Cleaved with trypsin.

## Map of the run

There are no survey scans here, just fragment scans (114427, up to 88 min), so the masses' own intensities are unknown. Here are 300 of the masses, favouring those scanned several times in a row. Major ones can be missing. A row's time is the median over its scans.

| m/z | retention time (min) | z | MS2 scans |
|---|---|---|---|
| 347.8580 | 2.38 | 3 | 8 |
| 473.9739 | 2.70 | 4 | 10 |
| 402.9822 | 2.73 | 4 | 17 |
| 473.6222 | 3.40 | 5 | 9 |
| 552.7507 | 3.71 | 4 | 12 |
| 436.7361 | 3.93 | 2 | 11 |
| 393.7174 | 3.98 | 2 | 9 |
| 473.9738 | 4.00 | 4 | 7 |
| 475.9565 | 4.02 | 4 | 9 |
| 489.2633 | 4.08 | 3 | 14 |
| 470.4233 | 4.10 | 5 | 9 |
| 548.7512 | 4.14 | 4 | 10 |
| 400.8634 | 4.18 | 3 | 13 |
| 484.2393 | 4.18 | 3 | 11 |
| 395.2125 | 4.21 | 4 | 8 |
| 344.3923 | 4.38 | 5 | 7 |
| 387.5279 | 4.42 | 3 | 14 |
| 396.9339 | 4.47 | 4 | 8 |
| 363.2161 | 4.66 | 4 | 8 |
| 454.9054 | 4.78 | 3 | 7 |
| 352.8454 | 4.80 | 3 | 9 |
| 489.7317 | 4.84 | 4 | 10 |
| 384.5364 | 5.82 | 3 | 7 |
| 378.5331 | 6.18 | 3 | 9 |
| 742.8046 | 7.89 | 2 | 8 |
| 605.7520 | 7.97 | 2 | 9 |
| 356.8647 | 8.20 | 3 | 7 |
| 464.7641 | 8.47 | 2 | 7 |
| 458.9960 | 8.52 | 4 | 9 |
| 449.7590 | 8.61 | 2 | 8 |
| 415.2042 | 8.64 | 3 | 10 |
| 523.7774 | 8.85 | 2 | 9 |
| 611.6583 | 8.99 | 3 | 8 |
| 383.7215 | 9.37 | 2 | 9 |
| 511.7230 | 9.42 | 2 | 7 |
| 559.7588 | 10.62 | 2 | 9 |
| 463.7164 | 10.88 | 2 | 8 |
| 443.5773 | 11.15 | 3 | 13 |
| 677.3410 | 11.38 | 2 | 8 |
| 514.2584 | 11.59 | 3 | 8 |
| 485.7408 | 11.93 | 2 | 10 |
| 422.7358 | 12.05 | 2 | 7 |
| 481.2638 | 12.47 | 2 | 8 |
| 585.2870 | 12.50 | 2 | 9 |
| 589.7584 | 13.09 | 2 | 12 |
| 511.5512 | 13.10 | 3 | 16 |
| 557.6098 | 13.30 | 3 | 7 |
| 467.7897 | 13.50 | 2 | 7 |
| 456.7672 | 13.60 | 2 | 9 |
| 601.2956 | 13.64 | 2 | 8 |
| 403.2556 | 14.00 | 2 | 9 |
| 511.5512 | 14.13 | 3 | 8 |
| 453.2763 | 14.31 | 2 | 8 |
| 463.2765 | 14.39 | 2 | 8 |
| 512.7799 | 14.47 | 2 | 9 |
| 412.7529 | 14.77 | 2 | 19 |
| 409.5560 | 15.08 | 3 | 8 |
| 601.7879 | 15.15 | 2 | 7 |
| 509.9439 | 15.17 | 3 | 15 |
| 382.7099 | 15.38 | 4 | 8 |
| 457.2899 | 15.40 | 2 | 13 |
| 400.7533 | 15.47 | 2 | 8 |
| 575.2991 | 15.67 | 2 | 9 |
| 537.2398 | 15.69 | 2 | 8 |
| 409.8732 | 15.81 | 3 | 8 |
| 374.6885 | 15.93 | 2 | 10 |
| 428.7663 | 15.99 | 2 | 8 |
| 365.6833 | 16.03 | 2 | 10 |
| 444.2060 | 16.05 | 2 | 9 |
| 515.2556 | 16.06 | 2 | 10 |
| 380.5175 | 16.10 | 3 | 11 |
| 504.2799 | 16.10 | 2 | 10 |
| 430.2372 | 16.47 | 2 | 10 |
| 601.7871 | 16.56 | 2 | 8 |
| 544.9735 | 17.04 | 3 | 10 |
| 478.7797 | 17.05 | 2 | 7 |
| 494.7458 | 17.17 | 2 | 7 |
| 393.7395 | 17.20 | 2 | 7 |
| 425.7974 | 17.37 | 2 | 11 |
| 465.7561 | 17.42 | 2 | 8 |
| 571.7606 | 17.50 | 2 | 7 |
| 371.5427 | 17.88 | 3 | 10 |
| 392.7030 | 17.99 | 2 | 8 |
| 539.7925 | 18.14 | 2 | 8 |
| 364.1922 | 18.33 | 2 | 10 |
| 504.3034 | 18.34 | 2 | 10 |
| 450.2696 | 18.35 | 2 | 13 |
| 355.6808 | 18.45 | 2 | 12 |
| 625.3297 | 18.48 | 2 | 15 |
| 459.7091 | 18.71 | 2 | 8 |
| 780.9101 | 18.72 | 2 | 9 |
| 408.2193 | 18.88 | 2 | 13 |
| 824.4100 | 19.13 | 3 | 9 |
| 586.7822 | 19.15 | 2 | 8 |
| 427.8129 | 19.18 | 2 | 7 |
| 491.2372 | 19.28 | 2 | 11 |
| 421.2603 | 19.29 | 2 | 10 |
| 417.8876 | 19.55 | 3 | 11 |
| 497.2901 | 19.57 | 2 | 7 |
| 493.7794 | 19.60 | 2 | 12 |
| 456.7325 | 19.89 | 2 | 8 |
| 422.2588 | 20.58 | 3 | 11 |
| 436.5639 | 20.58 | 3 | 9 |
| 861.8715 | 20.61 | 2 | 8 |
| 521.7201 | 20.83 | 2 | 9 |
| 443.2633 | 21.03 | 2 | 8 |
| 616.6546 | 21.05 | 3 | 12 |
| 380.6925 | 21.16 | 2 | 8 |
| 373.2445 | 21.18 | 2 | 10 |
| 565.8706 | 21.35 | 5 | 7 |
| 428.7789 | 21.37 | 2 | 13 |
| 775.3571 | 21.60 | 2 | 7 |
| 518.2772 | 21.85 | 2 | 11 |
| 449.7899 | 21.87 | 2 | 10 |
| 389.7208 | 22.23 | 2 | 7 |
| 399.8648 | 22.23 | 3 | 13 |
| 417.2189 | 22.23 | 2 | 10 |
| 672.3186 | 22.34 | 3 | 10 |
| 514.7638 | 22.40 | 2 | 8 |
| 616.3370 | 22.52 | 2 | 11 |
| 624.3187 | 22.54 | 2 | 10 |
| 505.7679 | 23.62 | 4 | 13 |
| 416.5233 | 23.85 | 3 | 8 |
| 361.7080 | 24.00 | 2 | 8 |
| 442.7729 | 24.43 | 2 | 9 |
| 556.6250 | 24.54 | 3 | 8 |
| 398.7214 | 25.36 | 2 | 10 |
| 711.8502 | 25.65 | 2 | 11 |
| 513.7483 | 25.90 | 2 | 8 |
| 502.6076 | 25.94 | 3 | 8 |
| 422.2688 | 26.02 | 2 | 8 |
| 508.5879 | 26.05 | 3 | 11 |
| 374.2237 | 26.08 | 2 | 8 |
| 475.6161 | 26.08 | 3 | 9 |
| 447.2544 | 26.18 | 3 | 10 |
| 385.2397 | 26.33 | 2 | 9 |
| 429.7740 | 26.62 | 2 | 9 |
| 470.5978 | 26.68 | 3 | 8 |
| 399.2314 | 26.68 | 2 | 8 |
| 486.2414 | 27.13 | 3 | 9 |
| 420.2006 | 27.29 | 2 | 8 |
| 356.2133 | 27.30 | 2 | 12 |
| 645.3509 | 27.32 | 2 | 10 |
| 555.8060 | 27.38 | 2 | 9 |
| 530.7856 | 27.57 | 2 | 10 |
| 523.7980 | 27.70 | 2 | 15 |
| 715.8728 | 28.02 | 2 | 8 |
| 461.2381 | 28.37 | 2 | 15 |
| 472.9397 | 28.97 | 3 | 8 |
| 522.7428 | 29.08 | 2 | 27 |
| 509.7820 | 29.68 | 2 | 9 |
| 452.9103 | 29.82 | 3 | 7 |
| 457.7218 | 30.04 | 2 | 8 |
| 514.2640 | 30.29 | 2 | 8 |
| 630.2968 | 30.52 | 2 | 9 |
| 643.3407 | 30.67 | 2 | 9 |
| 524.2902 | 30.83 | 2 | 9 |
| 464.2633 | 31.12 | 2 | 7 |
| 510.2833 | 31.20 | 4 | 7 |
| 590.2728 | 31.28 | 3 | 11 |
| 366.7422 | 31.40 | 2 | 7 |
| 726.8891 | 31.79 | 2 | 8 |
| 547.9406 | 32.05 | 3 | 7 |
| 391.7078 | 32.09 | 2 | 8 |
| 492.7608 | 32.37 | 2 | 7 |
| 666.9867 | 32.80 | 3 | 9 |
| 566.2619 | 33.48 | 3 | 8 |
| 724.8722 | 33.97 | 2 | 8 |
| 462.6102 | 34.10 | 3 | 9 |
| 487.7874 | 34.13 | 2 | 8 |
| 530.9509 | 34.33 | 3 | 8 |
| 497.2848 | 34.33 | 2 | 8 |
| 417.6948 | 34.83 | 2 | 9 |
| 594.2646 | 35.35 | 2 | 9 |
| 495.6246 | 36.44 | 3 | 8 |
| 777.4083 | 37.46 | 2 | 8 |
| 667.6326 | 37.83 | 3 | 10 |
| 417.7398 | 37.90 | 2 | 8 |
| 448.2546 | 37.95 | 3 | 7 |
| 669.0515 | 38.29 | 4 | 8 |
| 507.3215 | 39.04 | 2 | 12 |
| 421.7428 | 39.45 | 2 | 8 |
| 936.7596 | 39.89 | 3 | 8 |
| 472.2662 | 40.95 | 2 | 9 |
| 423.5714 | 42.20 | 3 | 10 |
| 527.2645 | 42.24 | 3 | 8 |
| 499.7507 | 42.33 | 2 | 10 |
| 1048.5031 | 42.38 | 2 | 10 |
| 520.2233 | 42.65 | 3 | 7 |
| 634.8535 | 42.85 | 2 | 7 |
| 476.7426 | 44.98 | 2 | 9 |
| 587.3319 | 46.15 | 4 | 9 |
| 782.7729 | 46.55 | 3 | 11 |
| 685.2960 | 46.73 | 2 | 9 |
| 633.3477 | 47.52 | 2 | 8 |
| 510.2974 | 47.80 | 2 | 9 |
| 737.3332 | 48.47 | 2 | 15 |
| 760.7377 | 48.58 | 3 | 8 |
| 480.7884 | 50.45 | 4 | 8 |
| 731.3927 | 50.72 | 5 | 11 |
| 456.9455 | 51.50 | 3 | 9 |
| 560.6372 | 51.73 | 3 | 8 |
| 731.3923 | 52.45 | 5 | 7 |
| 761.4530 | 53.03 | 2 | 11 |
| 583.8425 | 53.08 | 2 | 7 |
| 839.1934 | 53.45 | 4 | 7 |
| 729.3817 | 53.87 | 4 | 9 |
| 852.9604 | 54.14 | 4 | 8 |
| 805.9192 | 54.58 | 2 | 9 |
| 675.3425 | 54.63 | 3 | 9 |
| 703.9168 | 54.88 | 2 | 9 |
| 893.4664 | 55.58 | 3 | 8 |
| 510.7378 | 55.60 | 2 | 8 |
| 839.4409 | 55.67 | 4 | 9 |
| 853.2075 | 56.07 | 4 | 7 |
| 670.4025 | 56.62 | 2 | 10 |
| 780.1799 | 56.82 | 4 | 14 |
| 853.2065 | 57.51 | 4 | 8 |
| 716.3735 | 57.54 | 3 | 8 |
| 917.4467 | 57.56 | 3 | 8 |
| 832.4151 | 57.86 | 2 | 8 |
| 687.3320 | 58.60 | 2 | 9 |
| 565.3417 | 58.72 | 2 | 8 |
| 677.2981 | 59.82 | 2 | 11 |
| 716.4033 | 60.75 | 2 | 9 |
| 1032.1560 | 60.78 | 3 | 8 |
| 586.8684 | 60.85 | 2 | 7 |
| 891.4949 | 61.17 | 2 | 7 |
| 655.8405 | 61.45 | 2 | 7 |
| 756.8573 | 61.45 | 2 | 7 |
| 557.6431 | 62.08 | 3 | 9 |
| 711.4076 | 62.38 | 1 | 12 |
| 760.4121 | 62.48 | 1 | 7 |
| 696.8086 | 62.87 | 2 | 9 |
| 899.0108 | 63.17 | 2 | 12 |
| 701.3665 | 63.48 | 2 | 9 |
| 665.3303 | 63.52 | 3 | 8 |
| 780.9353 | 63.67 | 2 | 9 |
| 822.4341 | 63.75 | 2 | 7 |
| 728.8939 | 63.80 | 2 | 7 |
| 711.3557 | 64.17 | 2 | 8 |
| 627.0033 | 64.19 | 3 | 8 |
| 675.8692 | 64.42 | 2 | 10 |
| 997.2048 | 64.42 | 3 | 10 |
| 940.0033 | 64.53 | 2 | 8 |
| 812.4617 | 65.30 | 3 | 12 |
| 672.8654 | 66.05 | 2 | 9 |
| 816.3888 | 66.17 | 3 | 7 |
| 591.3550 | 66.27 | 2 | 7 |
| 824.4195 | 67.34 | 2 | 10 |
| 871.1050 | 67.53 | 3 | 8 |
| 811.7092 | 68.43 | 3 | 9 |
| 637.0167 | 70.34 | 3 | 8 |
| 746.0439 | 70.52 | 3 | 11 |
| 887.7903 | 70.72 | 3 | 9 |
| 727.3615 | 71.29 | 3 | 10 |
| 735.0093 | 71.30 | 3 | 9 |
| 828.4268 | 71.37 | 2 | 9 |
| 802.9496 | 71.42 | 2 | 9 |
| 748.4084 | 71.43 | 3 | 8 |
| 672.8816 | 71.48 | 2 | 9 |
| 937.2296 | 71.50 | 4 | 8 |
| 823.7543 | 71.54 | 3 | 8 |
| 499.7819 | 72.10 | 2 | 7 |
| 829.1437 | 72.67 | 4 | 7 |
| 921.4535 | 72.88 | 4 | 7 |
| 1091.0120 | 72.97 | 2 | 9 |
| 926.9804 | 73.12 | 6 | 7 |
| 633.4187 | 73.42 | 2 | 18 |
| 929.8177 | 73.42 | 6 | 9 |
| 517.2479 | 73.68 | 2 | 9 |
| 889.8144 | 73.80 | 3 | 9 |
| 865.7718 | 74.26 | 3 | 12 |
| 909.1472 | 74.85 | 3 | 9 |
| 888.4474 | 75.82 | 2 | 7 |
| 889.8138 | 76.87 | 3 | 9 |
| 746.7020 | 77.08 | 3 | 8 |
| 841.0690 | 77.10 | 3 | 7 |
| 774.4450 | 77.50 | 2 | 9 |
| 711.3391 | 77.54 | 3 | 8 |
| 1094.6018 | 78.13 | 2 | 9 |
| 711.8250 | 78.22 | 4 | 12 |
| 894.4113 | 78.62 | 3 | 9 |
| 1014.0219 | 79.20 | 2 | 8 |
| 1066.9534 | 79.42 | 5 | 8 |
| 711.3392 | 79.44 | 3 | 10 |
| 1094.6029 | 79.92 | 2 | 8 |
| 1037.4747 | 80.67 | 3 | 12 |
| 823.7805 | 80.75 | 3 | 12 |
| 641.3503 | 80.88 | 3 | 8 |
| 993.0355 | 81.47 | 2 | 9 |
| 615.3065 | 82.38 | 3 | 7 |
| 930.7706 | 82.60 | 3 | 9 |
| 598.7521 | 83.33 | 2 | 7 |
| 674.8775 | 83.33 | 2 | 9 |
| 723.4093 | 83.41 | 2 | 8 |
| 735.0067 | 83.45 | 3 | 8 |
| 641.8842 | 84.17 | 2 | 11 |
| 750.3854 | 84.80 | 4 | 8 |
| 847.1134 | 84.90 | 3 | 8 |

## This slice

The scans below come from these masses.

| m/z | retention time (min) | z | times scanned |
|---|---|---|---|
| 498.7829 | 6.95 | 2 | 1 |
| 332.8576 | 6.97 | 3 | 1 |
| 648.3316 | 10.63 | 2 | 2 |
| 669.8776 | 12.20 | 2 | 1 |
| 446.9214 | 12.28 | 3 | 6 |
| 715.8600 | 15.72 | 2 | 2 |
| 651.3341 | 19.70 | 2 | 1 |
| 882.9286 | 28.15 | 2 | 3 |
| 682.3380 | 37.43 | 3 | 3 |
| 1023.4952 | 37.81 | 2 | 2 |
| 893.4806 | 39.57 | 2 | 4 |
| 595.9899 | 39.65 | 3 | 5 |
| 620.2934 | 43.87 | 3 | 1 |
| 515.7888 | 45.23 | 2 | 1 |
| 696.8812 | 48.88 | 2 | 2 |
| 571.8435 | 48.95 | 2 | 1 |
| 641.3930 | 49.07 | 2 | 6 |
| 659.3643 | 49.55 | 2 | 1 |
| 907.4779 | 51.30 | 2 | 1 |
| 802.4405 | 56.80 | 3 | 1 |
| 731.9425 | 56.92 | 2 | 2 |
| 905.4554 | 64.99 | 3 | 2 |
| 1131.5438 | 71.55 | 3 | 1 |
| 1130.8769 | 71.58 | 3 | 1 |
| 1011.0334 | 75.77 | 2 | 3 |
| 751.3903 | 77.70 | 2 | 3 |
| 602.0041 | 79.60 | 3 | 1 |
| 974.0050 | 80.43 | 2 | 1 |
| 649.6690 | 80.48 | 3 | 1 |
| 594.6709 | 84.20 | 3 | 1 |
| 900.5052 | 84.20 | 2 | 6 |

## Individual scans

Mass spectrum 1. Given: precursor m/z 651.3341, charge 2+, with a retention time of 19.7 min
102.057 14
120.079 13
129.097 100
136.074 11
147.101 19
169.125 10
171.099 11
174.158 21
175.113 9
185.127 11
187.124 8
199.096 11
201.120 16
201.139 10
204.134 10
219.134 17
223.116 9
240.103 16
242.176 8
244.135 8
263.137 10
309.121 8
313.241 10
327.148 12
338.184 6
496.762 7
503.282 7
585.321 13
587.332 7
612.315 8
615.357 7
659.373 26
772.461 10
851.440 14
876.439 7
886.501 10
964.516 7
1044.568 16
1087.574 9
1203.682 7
Candidates:
1) EQSANIGVDALGK (90%)
Annotated peaks: y7 659.373, y11 1044.568, y6-NH3 585.321, y9 886.501, y2 204.134, y8 772.461, y5 503.282

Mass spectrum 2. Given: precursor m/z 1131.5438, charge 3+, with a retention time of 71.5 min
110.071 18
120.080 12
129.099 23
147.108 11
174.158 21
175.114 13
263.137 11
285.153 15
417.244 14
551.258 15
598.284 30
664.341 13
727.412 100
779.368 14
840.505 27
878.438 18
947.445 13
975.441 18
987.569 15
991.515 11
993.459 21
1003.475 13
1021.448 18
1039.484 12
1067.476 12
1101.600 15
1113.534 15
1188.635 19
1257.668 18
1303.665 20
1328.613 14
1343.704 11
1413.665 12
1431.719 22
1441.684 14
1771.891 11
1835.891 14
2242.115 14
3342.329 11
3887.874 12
Candidates:
1) GINLAAMFDHEEIGSSSAQGADSNFLPNVLER via the M+3 peak (90%)
Annotated peaks: y6 727.412, y7 840.505, y13 1431.719, y11 1303.665, y10 1188.635, immonium H 110.071, y8 987.569, y9 1101.600, b3 285.153, b13 1441.684, b12 1328.613, y3 417.244, immonium F 120.080

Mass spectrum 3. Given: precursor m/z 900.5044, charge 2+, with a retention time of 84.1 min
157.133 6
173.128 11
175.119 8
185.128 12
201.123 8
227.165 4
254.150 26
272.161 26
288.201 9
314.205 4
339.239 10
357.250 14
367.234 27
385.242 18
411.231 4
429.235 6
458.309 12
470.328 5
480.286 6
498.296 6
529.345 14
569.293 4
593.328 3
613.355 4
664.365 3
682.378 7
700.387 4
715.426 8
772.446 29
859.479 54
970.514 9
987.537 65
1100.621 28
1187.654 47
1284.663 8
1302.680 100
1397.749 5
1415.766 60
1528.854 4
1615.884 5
Candidates:
1) LASIIDSLQSGWAGILR (99%)
Annotated peaks: y12 1302.680, y9 987.537, y13 1415.766, y8 859.479, y11 1187.654, y7 772.446, y10 1100.621, b4-H2O 367.234, b3 272.161, b3-H2O 254.150, b4 385.242, a4 357.250, y5 529.345, b2 185.128, y4 458.309, int(SI-CO) 173.128, y9-NH3 970.514, y2 288.201, int(SI) 201.123, y12-H2O 1284.663, y6 715.426, y1 175.119, b7-H2O 682.378, int(SIID) 429.235, a2 157.133, y15 1615.884, y13-H2O 1397.749, b7 700.387, int(SII) 314.205, b6 613.355, y14 1528.854

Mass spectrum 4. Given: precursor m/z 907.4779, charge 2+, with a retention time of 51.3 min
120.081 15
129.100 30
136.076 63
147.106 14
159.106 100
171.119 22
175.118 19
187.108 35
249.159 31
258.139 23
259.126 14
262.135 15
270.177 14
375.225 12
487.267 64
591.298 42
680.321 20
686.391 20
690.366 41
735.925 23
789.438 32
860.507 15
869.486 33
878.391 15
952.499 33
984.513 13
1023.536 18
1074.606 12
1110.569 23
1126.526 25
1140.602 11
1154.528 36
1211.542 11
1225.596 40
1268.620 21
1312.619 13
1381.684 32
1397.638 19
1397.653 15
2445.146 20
Candidates:
1) VAVFQEK(+27.99)DPATLPWGK (40%)
Annotated peaks: y4 487.267, y2-NH3 187.108, y8 869.486, immonium F 120.081, b3 270.177, y9 984.513, y10 1140.602

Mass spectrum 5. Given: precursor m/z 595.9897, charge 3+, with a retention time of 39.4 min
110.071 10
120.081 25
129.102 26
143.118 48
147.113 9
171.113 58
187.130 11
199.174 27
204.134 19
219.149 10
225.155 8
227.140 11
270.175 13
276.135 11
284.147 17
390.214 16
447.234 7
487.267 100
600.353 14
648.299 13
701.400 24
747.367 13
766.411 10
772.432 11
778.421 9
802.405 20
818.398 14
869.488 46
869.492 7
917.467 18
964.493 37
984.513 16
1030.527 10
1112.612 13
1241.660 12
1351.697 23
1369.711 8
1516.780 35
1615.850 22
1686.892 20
Candidates:
1) VAVFQEKDPATLPWGK (99%)
Annotated peaks: y4 487.267, b2 171.113, a2 143.118, y8 869.488, y13 1516.780, y1-H2O 129.102, immonium F 120.081, y6 701.400, y12-H2O 1351.697, y14 1615.850, y15 1686.892, y2 204.134, b8 917.467, y9 984.513, y3 390.214, y5 600.353, y10 1112.612, y11 1241.660, int(FQ) 276.135, y7 772.432, y1 147.113, y12 1369.711

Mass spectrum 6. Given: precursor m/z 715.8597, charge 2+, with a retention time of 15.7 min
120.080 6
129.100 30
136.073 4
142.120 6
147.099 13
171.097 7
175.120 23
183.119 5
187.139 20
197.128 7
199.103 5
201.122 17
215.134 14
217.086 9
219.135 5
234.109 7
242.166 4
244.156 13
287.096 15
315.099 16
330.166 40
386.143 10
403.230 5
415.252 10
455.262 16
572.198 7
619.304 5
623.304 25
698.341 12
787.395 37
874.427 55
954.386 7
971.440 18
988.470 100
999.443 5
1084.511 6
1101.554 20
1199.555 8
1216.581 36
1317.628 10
Candidates:
1) ITDINSAPSEIDR (99%)
Annotated peaks: y9 988.470, y8 874.427, b3 330.166, y7 787.395, y11 1216.581, y1 175.120, y10 1101.554, y9-NH3 971.440, b7-NH3 698.341, y12 1317.628, y11-NH3 1199.555, b2-H2O 197.128, y3 403.230, y5 619.304

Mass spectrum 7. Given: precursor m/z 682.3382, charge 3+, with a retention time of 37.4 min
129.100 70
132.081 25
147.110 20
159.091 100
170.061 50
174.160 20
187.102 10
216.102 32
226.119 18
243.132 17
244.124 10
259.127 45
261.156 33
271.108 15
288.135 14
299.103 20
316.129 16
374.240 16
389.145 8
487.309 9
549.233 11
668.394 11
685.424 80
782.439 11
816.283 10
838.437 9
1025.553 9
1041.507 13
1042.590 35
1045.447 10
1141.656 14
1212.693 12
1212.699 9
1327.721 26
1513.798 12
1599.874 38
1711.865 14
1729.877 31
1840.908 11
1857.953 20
Candidates:
1) WEESWDAVNKDPTLLNK (99%)
Annotated peaks: immonium W 159.091, y6 685.424, y9 1042.590, y2 261.156, y15 1729.877, y12 1327.721, y1 147.110, y3 374.240, b2 316.129, y15-H2O 1711.865, a2 288.135, y10 1141.656, y13 1513.798, y11 1212.693, y6-NH3 668.394, y16-H2O 1840.908, y7-H2O 782.439, y9-NH3 1025.553, int(SWD) 389.145

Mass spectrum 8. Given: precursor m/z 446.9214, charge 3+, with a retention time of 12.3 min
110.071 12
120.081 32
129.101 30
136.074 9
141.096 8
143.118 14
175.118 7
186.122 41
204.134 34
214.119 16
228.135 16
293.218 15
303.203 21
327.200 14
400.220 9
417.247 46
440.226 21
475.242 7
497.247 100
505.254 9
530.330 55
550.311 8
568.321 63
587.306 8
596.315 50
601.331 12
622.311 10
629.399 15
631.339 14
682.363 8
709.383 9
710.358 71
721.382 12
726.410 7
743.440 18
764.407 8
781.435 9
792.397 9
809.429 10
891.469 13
Candidates:
1) ARPDGVNVINVGK (99%)
Annotated peaks: b5 497.247, b7 710.358, b11²⁺ 568.321, y5 530.330, b6 596.315, y4 417.247, y2-H2O 186.122, y2 204.134, y1-H2O 129.101, b4 440.226, y3 303.203, y7 743.440, int(VN) 214.119, int(IN) 228.135, y6 629.399, int(NVI) 327.200, b8 809.429, y4-NH3 400.220, b8-NH3 792.397, a8 781.435, a7 682.363, y7-NH3 726.410

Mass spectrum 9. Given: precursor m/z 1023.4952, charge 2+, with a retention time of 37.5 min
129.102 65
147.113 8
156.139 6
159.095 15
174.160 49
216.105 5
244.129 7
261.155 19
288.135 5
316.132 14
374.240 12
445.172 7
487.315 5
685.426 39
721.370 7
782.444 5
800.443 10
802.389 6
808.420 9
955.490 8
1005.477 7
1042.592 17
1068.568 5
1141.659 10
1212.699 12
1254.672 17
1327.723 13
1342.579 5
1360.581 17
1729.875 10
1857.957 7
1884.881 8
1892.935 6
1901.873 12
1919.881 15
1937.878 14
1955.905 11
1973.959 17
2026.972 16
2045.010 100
Candidates:
1) WEESWDAVNKDPTLLNK via the M+1 peak (90%)
Annotated peaks: precursor 2045.010, y1-H2O 129.102, y6 685.426, y2 261.155, b11 1360.581, y9 1042.592, a1 159.095, b2 316.132, y12 1327.723, y3 374.240, y11 1212.699, y7 800.443, y15 1729.875, y10 1141.659, y1 147.113, b3 445.172, y2-NH3 244.129, y7-H2O 782.444, a2 288.135, b11-H2O 1342.579

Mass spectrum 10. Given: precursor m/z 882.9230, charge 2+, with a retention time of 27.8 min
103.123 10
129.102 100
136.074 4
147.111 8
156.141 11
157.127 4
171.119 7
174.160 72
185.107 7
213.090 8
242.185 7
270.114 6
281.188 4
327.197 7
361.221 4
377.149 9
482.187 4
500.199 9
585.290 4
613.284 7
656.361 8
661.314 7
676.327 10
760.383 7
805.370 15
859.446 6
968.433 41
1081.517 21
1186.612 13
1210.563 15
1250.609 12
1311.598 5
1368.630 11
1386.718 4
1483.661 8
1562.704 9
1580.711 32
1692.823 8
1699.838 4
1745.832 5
Candidates: unknown

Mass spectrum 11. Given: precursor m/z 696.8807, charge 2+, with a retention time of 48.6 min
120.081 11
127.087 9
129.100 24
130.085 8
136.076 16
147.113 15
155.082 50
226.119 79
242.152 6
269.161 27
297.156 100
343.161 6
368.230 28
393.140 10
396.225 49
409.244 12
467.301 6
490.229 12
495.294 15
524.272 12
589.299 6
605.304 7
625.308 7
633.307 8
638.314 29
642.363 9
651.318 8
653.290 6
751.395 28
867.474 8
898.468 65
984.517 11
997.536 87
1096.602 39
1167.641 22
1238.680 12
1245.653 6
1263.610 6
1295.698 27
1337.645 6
Candidates:
1) PGAAVVFINDYVK (99%)
Annotated peaks: b4 297.156, y8 997.536, b3 226.119, y7 898.468, b2 155.082, b5 396.225, y9 1096.602, y5 638.314, a5 368.230, y6 751.395, y12 1295.698, a4 269.161, y10 1167.641, immonium Y 136.076, y1 147.113, b6 495.294, y11 1238.680, y3 409.244, int(FIND) 490.229, y4 524.272, b10 984.517, immonium F 120.081, int(NDY) 393.140, a2 127.087, b7 642.363, y1-NH3 130.085, int(IND) 343.161, a6 467.301, int(AAV) 242.152

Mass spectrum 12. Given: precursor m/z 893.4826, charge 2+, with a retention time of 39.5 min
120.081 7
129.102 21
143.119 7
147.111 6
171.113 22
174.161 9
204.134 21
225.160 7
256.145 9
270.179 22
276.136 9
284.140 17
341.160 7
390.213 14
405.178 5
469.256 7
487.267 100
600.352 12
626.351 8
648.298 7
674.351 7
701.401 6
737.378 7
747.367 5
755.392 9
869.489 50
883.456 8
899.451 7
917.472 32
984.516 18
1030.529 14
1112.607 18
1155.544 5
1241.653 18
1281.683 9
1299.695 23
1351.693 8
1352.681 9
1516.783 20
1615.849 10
Same neutral mass as scan 5, at another charge and at about the same time. Shared peaks include that scan's y5, y6, y8, y9, y10, y11, y13 and y14.
Candidates:
1) VAVFQEKDPATLPWGK (99%)
Annotated peaks: y4 487.267, y8 869.489, b8 917.472, b12 1299.695, b2 171.113, b3 270.179, y2 204.134, y1-H2O 129.102, y13 1516.783, y10 1112.607, y9 984.516, y11 1241.653, int(PW) 284.140, y3 390.213, y5 600.352, y14 1615.849, int(PW-CO) 256.145, b12-H2O 1281.683, int(FQ) 276.136, y12-NH3 1352.681, y12-H2O 1351.693, immonium F 120.081, a2 143.119, y4-H2O 469.256, int(PWG) 341.160, b6 674.351, y6 701.401, y1 147.111, int(FQE) 405.178

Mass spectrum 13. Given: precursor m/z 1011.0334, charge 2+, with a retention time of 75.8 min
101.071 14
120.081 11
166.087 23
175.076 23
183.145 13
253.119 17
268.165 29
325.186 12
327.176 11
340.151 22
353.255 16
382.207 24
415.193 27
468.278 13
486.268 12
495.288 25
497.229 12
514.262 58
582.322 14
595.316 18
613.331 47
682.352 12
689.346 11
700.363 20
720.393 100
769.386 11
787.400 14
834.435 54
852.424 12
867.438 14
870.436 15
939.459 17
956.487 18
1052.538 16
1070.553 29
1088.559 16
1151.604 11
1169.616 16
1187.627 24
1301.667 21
Candidates:
1) ASQQVVSSTSLVNPLGISSF (99%)
Annotated peaks: y7 720.393, b5 514.262, y8 834.435, b6 613.331, int(PLG) 268.165, b11-H2O 1070.553, b4 415.193, b12 1187.627, int(NPLG) 382.207, y1 166.087, y3 340.151, b13 1301.667, b7 700.363, b6-H2O 595.316, y2 253.119, b12-H2O 1169.616, b11 1088.559, b9-H2O 870.436, b8 787.400, immonium Q 101.071, b7-H2O 682.352, a5 486.268, int(NPL) 325.186, immonium F 120.081, b8-H2O 769.386

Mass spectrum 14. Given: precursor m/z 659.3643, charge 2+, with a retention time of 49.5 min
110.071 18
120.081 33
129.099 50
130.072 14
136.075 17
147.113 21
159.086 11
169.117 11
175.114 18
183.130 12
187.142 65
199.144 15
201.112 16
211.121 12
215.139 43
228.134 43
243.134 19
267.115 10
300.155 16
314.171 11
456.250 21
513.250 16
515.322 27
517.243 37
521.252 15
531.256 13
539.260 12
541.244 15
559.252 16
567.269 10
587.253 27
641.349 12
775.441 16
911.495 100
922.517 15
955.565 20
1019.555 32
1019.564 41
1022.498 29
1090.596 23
Candidates:
1) INAPFM(+15.99)LPIASK (99%)
Annotated peaks: b2 228.134, immonium F 120.081, y9 1019.555, y5 515.322, y10 1090.596, y1 147.113, y9-CH4SO 955.565, y7 775.441, y8 922.517

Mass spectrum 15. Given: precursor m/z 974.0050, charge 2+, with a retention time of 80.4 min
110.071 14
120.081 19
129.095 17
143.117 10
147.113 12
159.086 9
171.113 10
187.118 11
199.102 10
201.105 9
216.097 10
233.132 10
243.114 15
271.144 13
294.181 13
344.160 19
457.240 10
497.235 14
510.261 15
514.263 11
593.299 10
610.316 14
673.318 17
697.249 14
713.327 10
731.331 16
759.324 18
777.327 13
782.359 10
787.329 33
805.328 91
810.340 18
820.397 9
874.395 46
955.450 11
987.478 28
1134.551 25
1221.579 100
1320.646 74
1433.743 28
Candidates:
1) GITNQLVSFISNYSEFK (90%)
Annotated peaks: y10 1221.579, y11 1320.646, y7 874.395, y8 987.478, y12 1433.743, y9 1134.551, immonium F 120.081, y5 673.318, y4 510.261, b6-NH3 610.316, b5-NH3 497.235, y2 294.181, y1 147.113, b5 514.263, int(ITNQ) 457.240, int(TN) 216.097, a2 143.117, b2 171.113

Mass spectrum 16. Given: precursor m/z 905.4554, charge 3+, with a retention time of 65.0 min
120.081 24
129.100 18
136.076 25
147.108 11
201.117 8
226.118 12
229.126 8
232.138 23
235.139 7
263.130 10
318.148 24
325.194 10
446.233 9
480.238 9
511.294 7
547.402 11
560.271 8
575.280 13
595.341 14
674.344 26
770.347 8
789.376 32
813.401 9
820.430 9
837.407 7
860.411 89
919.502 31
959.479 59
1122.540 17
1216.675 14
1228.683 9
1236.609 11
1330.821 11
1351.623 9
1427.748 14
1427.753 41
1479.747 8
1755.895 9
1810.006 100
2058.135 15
Candidates:
1) GKFPQVYVPTVFDNYVADVEVDGR (99%)
Annotated peaks: y8 860.411, y9 959.479, y7 789.376, b8 919.502, y6 674.344, immonium Y 136.076, immonium F 120.081, y2 232.138, y10 1122.540, b11 1216.675, y5 575.280, int(PQ) 226.118, y11 1236.609, y9²⁺ 480.238, b7 820.430, y12 1351.623, y4 446.233, b15 1755.895, int(PTVFD) 560.271

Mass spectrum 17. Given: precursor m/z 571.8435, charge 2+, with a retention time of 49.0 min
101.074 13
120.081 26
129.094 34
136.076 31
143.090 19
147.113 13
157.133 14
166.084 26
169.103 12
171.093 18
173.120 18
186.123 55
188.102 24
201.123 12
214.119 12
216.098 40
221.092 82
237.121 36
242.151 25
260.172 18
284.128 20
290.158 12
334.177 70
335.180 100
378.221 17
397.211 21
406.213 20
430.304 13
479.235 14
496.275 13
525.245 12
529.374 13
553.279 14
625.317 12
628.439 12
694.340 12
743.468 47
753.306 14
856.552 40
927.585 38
Candidates:
1) NTAIDVVGILK (99%)
Annotated peaks: y7 743.468, b2 216.098, y8 856.552, y9 927.585, a2 188.102, y4 430.304, y1 147.113, y5 529.374, y6 628.439

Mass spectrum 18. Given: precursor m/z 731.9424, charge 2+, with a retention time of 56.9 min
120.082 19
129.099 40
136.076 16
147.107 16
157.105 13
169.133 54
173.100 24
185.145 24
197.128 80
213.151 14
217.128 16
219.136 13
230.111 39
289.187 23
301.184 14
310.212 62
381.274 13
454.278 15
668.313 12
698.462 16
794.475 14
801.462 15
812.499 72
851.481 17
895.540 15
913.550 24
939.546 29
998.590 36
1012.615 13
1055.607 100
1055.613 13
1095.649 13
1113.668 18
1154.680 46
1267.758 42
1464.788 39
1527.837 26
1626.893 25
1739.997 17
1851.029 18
Candidates:
1) PVLVGPVSFLHLGK (50%)
Annotated peaks: b2 197.128, b3 310.212, a2 169.133, immonium F 120.082, y4 454.278, y7 801.462

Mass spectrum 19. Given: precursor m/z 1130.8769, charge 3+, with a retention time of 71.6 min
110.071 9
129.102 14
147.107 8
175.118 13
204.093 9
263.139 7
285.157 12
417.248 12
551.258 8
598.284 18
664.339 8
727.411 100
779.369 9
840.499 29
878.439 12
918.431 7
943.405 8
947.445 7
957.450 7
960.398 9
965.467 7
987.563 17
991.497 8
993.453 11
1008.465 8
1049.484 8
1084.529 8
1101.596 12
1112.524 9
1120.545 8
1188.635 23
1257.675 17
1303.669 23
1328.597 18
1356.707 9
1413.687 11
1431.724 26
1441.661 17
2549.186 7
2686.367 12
Candidates:
1) GINLAAMFDHEEIGSSSAQGADSNFLPNVLER via the M+1 peak (90%)
Annotated peaks: y6 727.411, y7 840.499, y13 1431.724, y10 1188.635, y11 1303.669, b12 1328.597, y8 987.563, b13 1441.661, y1 175.118, y3 417.248, y9 1101.596, b3 285.157, y13-H2O 1413.687, immonium H 110.071, y12-H2O 1356.707, b20²⁺ 1008.465

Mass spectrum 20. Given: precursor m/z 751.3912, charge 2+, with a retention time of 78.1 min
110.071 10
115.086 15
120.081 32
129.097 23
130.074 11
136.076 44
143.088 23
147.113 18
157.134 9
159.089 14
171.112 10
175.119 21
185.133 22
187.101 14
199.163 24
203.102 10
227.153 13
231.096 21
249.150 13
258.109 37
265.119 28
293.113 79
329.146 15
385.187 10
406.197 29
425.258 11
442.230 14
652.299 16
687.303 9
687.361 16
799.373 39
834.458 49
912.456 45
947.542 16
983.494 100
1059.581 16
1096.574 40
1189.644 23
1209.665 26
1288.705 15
Candidates:
1) YELIALFNTFDR (99%)
Annotated peaks: y8 983.494, b2 293.113, y7 912.456, immonium Y 136.076, y9 1096.574, y6 799.373, immonium F 120.081, b3 406.197, a2 265.119, y10 1209.665, y1 175.119, y5 652.299

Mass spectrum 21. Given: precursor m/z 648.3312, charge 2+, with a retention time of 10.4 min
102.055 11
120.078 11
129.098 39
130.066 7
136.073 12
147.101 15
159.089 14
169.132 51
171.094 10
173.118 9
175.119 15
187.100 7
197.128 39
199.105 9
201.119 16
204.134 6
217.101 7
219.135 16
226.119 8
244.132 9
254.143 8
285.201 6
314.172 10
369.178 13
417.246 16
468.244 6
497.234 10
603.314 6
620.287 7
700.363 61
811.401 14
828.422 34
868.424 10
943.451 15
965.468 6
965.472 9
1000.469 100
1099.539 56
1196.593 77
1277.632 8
Candidates:
1) VPVGDQPADIER (99%)
Annotated peaks: y9 1000.469, y11 1196.593, y6 700.363, y10 1099.539, a2 169.132, b2 197.128, y7 828.422, y3 417.246, y1 175.119, y8 943.451, y7-NH3 811.401, int(PVGD) 369.178, immonium E 102.055, int(PVGDQ) 497.234, int(QP) 226.119, y5 603.314, b5 468.244

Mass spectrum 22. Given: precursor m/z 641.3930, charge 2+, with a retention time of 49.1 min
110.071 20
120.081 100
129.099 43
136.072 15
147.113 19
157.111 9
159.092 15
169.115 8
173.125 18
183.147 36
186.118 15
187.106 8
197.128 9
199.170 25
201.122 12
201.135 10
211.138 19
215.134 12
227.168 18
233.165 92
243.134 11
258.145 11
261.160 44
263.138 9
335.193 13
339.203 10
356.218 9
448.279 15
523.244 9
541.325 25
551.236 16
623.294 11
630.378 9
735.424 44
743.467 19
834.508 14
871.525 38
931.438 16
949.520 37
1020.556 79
Candidates:
1) LSPIQLELLQK (90%)
Annotated peaks: y7 871.525, y9²⁺ 541.325, y1 147.113, y6 743.467, b2 201.122, y2-NH3 258.145, y5 630.378

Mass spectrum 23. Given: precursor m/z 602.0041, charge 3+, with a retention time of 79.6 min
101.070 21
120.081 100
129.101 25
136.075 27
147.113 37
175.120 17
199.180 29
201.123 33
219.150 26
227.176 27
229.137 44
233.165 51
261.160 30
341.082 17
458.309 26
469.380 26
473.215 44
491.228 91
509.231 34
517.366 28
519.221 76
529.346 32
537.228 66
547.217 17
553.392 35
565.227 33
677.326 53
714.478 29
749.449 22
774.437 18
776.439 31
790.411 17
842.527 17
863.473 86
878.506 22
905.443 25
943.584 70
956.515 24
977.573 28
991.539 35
Candidates:
1) LASIIDSLQSGW(+3.99)AGILR (40%)
Annotated peaks: y8 863.473, y9 991.539, y5 529.346, y7 776.439, y4 458.309, immonium Q 101.070, y1 175.120

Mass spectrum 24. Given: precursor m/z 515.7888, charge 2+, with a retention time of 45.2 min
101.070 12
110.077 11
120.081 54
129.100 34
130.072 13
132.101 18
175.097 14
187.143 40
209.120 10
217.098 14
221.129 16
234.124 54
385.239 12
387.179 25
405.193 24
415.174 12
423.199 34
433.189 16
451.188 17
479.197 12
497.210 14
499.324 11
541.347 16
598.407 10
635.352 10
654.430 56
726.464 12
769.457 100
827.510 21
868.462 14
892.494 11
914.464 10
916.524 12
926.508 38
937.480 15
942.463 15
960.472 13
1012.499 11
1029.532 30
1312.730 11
Candidates:
1) NFDLRPGVL (95%)
Annotated peaks: y7 769.457, y6 654.430, immonium F 120.081, a2 234.124, y1 132.101, y5 541.347, y8 916.524

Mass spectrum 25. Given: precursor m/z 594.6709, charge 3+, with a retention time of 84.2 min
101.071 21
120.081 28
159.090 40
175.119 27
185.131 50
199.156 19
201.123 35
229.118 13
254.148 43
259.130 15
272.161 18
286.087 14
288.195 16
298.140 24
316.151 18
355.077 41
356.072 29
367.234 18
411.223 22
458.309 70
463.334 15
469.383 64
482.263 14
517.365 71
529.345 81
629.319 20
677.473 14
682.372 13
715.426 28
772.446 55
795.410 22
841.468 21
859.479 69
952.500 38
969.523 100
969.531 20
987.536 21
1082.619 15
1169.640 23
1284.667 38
Candidates: unassigned

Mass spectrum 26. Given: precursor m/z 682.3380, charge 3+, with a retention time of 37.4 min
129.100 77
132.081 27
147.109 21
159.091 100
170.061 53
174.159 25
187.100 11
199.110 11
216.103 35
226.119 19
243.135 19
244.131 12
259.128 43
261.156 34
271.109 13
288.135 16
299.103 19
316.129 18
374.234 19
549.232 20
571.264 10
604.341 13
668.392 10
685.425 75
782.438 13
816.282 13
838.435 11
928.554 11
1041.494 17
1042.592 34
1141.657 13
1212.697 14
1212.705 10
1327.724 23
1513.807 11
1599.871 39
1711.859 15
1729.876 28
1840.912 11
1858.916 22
The same precursor as scan 7 and at about the same time. The peaks in common include that scan's y2, y6, y9, y10, y11, y12, y13 and y15.
Candidates:
1) WEESWDAVNKDPTLLNK (99%)
Annotated peaks: immonium W 159.091, y6 685.425, y9 1042.592, y2 261.156, y15 1729.876, y12 1327.724, y16 1858.916, b2 316.129, a2 288.135, y15-H2O 1711.859, y11 1212.697, y10 1141.657, y7-H2O 782.438, y2-NH3 244.131, y8 928.554, y13 1513.807, y16-H2O 1840.912, int(PT) 199.110, y6-NH3 668.392

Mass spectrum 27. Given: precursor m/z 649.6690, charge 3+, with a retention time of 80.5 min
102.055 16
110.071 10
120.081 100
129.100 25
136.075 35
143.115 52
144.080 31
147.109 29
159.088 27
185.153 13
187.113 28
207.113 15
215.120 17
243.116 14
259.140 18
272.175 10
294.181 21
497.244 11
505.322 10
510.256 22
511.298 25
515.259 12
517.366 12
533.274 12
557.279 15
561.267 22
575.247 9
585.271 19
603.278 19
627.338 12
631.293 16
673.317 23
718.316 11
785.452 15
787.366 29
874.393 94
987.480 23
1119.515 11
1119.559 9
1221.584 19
The same neutral mass as scan 15, at another charge and at about the same time. The peaks in common include scan 15's y2, y4, y5, y7, y8 and y10.
Candidates:
1) GITNQLVSFISNYSEFK (99%)
Annotated peaks: immonium F 120.081, y7 874.393, a2 143.115, immonium Y 136.075, y6 787.366, y5 673.317, y8 987.480, y4 510.256, y2 294.181, y10 1221.584, immonium E 102.055, b6 627.338, b5-NH3 497.244

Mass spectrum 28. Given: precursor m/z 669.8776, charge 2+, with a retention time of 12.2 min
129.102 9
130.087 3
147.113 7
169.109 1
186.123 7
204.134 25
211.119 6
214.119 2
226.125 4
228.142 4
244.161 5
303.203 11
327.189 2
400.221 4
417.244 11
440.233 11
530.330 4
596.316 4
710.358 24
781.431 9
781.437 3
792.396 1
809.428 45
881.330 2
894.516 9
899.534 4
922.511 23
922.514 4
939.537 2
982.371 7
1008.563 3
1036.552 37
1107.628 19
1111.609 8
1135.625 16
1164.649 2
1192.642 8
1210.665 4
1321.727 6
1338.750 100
Same neutral mass as scan 8, in a different charge state and at about the same time. Shared peaks include scan 8's b6, b7, b8, y2, y3, y4 and y5.
Candidates:
1) ARPDGVNVINVGK (99%)
Annotated peaks: precursor 1338.750, b8 809.428, b10 1036.552, y2 204.134, b7 710.358, b9 922.511, a11 1107.628, b11 1135.625, y4 417.244, y3 303.203, a9 894.516, y1-H2O 129.102, a8 781.431, y11 1111.609, b12 1192.642, y1 147.113, y2-H2O 186.123, b2-NH3 211.119, b6 596.316, y9 899.534, y5 530.330, y4-NH3 400.221, a10 1008.563, y1-NH3 130.087, int(VN) 214.119, a12 1164.649, b8-NH3 792.396

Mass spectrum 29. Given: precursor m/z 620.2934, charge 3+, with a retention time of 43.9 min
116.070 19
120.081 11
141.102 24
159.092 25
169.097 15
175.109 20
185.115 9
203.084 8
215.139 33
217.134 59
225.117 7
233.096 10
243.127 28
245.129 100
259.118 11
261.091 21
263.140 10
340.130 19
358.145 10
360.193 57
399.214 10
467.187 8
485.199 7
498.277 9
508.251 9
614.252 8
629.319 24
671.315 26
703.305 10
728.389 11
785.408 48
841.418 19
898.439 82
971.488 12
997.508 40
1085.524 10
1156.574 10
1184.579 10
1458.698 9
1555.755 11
Candidates: unassigned

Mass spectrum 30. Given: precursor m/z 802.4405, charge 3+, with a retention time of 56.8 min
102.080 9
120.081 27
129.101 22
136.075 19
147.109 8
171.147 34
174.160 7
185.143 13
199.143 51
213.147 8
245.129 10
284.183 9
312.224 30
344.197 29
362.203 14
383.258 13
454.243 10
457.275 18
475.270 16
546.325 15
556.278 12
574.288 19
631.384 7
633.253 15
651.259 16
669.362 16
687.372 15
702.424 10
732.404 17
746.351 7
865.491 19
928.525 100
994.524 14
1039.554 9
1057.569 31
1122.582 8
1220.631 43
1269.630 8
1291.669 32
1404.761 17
Candidates:
1) AAAALKPELLGTFQEYASK(+27.99)QLK (15%)
2) AAAALKPELLGTFQEYASKQLK(+27.99) (15%)
3) AAAALKPELLGTFQEYAS(+27.99)KQLK (10%)
Annotated peaks (best match): immonium F 120.081, y7 865.491, immonium Y 136.075, y8 994.524, y6 702.424, y10 1269.630, y9 1122.582, y5 631.384

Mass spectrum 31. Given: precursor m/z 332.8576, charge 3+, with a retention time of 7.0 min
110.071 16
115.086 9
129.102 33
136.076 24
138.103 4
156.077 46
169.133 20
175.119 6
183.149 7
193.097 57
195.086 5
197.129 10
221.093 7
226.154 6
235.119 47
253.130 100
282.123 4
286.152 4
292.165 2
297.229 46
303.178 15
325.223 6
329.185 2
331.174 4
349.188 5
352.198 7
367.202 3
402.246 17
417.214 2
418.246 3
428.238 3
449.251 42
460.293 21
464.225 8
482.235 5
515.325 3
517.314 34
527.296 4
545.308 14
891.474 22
Candidates:
1) GHSLSLVQR (90%)
Annotated peaks: y3 402.246, immonium H 110.071, y2 303.178, b5-H2O 464.225, y1 175.119, b5 482.235, b2 195.086, b3 282.123, y2-NH3 286.152, y4 515.325

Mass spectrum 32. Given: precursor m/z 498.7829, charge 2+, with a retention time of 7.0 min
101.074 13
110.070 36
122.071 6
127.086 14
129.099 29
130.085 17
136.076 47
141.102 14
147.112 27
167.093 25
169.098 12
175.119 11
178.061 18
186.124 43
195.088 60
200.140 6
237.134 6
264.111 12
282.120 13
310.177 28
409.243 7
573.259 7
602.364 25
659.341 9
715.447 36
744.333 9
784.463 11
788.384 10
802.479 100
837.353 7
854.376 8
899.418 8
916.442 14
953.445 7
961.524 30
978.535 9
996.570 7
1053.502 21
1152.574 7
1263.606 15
The same neutral mass as scan 31, in a different charge state and at about the same time. The peaks in common include that scan's b2, b3 and y1.
Candidates:
1) GHSLSLVQR (99%)
Annotated peaks: y7 802.479, b2 195.088, immonium H 110.070, y6 715.447, a2 167.093, y5 602.364, b3 282.120, b3-H2O 264.111, y7-H2O 784.463, y1 175.119

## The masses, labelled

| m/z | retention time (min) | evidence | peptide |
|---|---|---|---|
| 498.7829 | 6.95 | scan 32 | GHSLSLVQR |
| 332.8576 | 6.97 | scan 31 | GHSLSLVQR |
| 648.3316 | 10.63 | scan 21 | VPVGDQPADIER |
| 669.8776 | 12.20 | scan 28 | ARPDGVNVINVGK |
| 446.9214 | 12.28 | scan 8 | ARPDGVNVINVGK |
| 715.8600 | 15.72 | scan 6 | ITDINSAPSEIDR |
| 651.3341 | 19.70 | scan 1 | EQSANIGVDALGK |
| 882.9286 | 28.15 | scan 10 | no label |
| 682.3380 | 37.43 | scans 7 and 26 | WEESWDAVNKDPTLLNK |
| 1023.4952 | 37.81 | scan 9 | WEESWDAVNKDPTLLNK via the M+1 peak |
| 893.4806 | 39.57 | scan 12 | VAVFQEKDPATLPWGK |
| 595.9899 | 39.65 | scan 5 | VAVFQEKDPATLPWGK |
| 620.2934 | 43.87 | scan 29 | no label |
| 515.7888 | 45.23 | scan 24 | NFDLRPGVL |
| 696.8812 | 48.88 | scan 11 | PGAAVVFINDYVK |
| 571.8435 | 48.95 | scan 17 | NTAIDVVGILK |
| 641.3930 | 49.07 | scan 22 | LSPIQLELLQK |
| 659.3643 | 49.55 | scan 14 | INAPFM(+15.99)LPIASK |
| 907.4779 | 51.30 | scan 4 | VAVFQEK(+27.99)DPATLPWGK (only a guess) |
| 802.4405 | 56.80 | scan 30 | AAAALKPELLGTFQEYASK(+27.99)QLK (only a guess) |
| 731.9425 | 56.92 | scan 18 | PVLVGPVSFLHLGK (only a guess) |
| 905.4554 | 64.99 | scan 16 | GKFPQVYVPTVFDNYVADVEVDGR |
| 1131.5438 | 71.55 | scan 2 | GINLAAMFDHEEIGSSSAQGADSNFLPNVLER via the M+3 peak |
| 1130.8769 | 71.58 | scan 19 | GINLAAMFDHEEIGSSSAQGADSNFLPNVLER via the M+1 peak |
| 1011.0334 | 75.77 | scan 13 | ASQQVVSSTSLVNPLGISSF |
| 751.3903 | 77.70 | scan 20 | YELIALFNTFDR |
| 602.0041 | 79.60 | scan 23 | LASIIDSLQSGW(+3.99)AGILR (only a guess) |
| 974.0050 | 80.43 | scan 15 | GITNQLVSFISNYSEFK |
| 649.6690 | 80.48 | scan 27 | GITNQLVSFISNYSEFK |
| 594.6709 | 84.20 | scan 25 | no label |
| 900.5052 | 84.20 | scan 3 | LASIIDSLQSGWAGILR |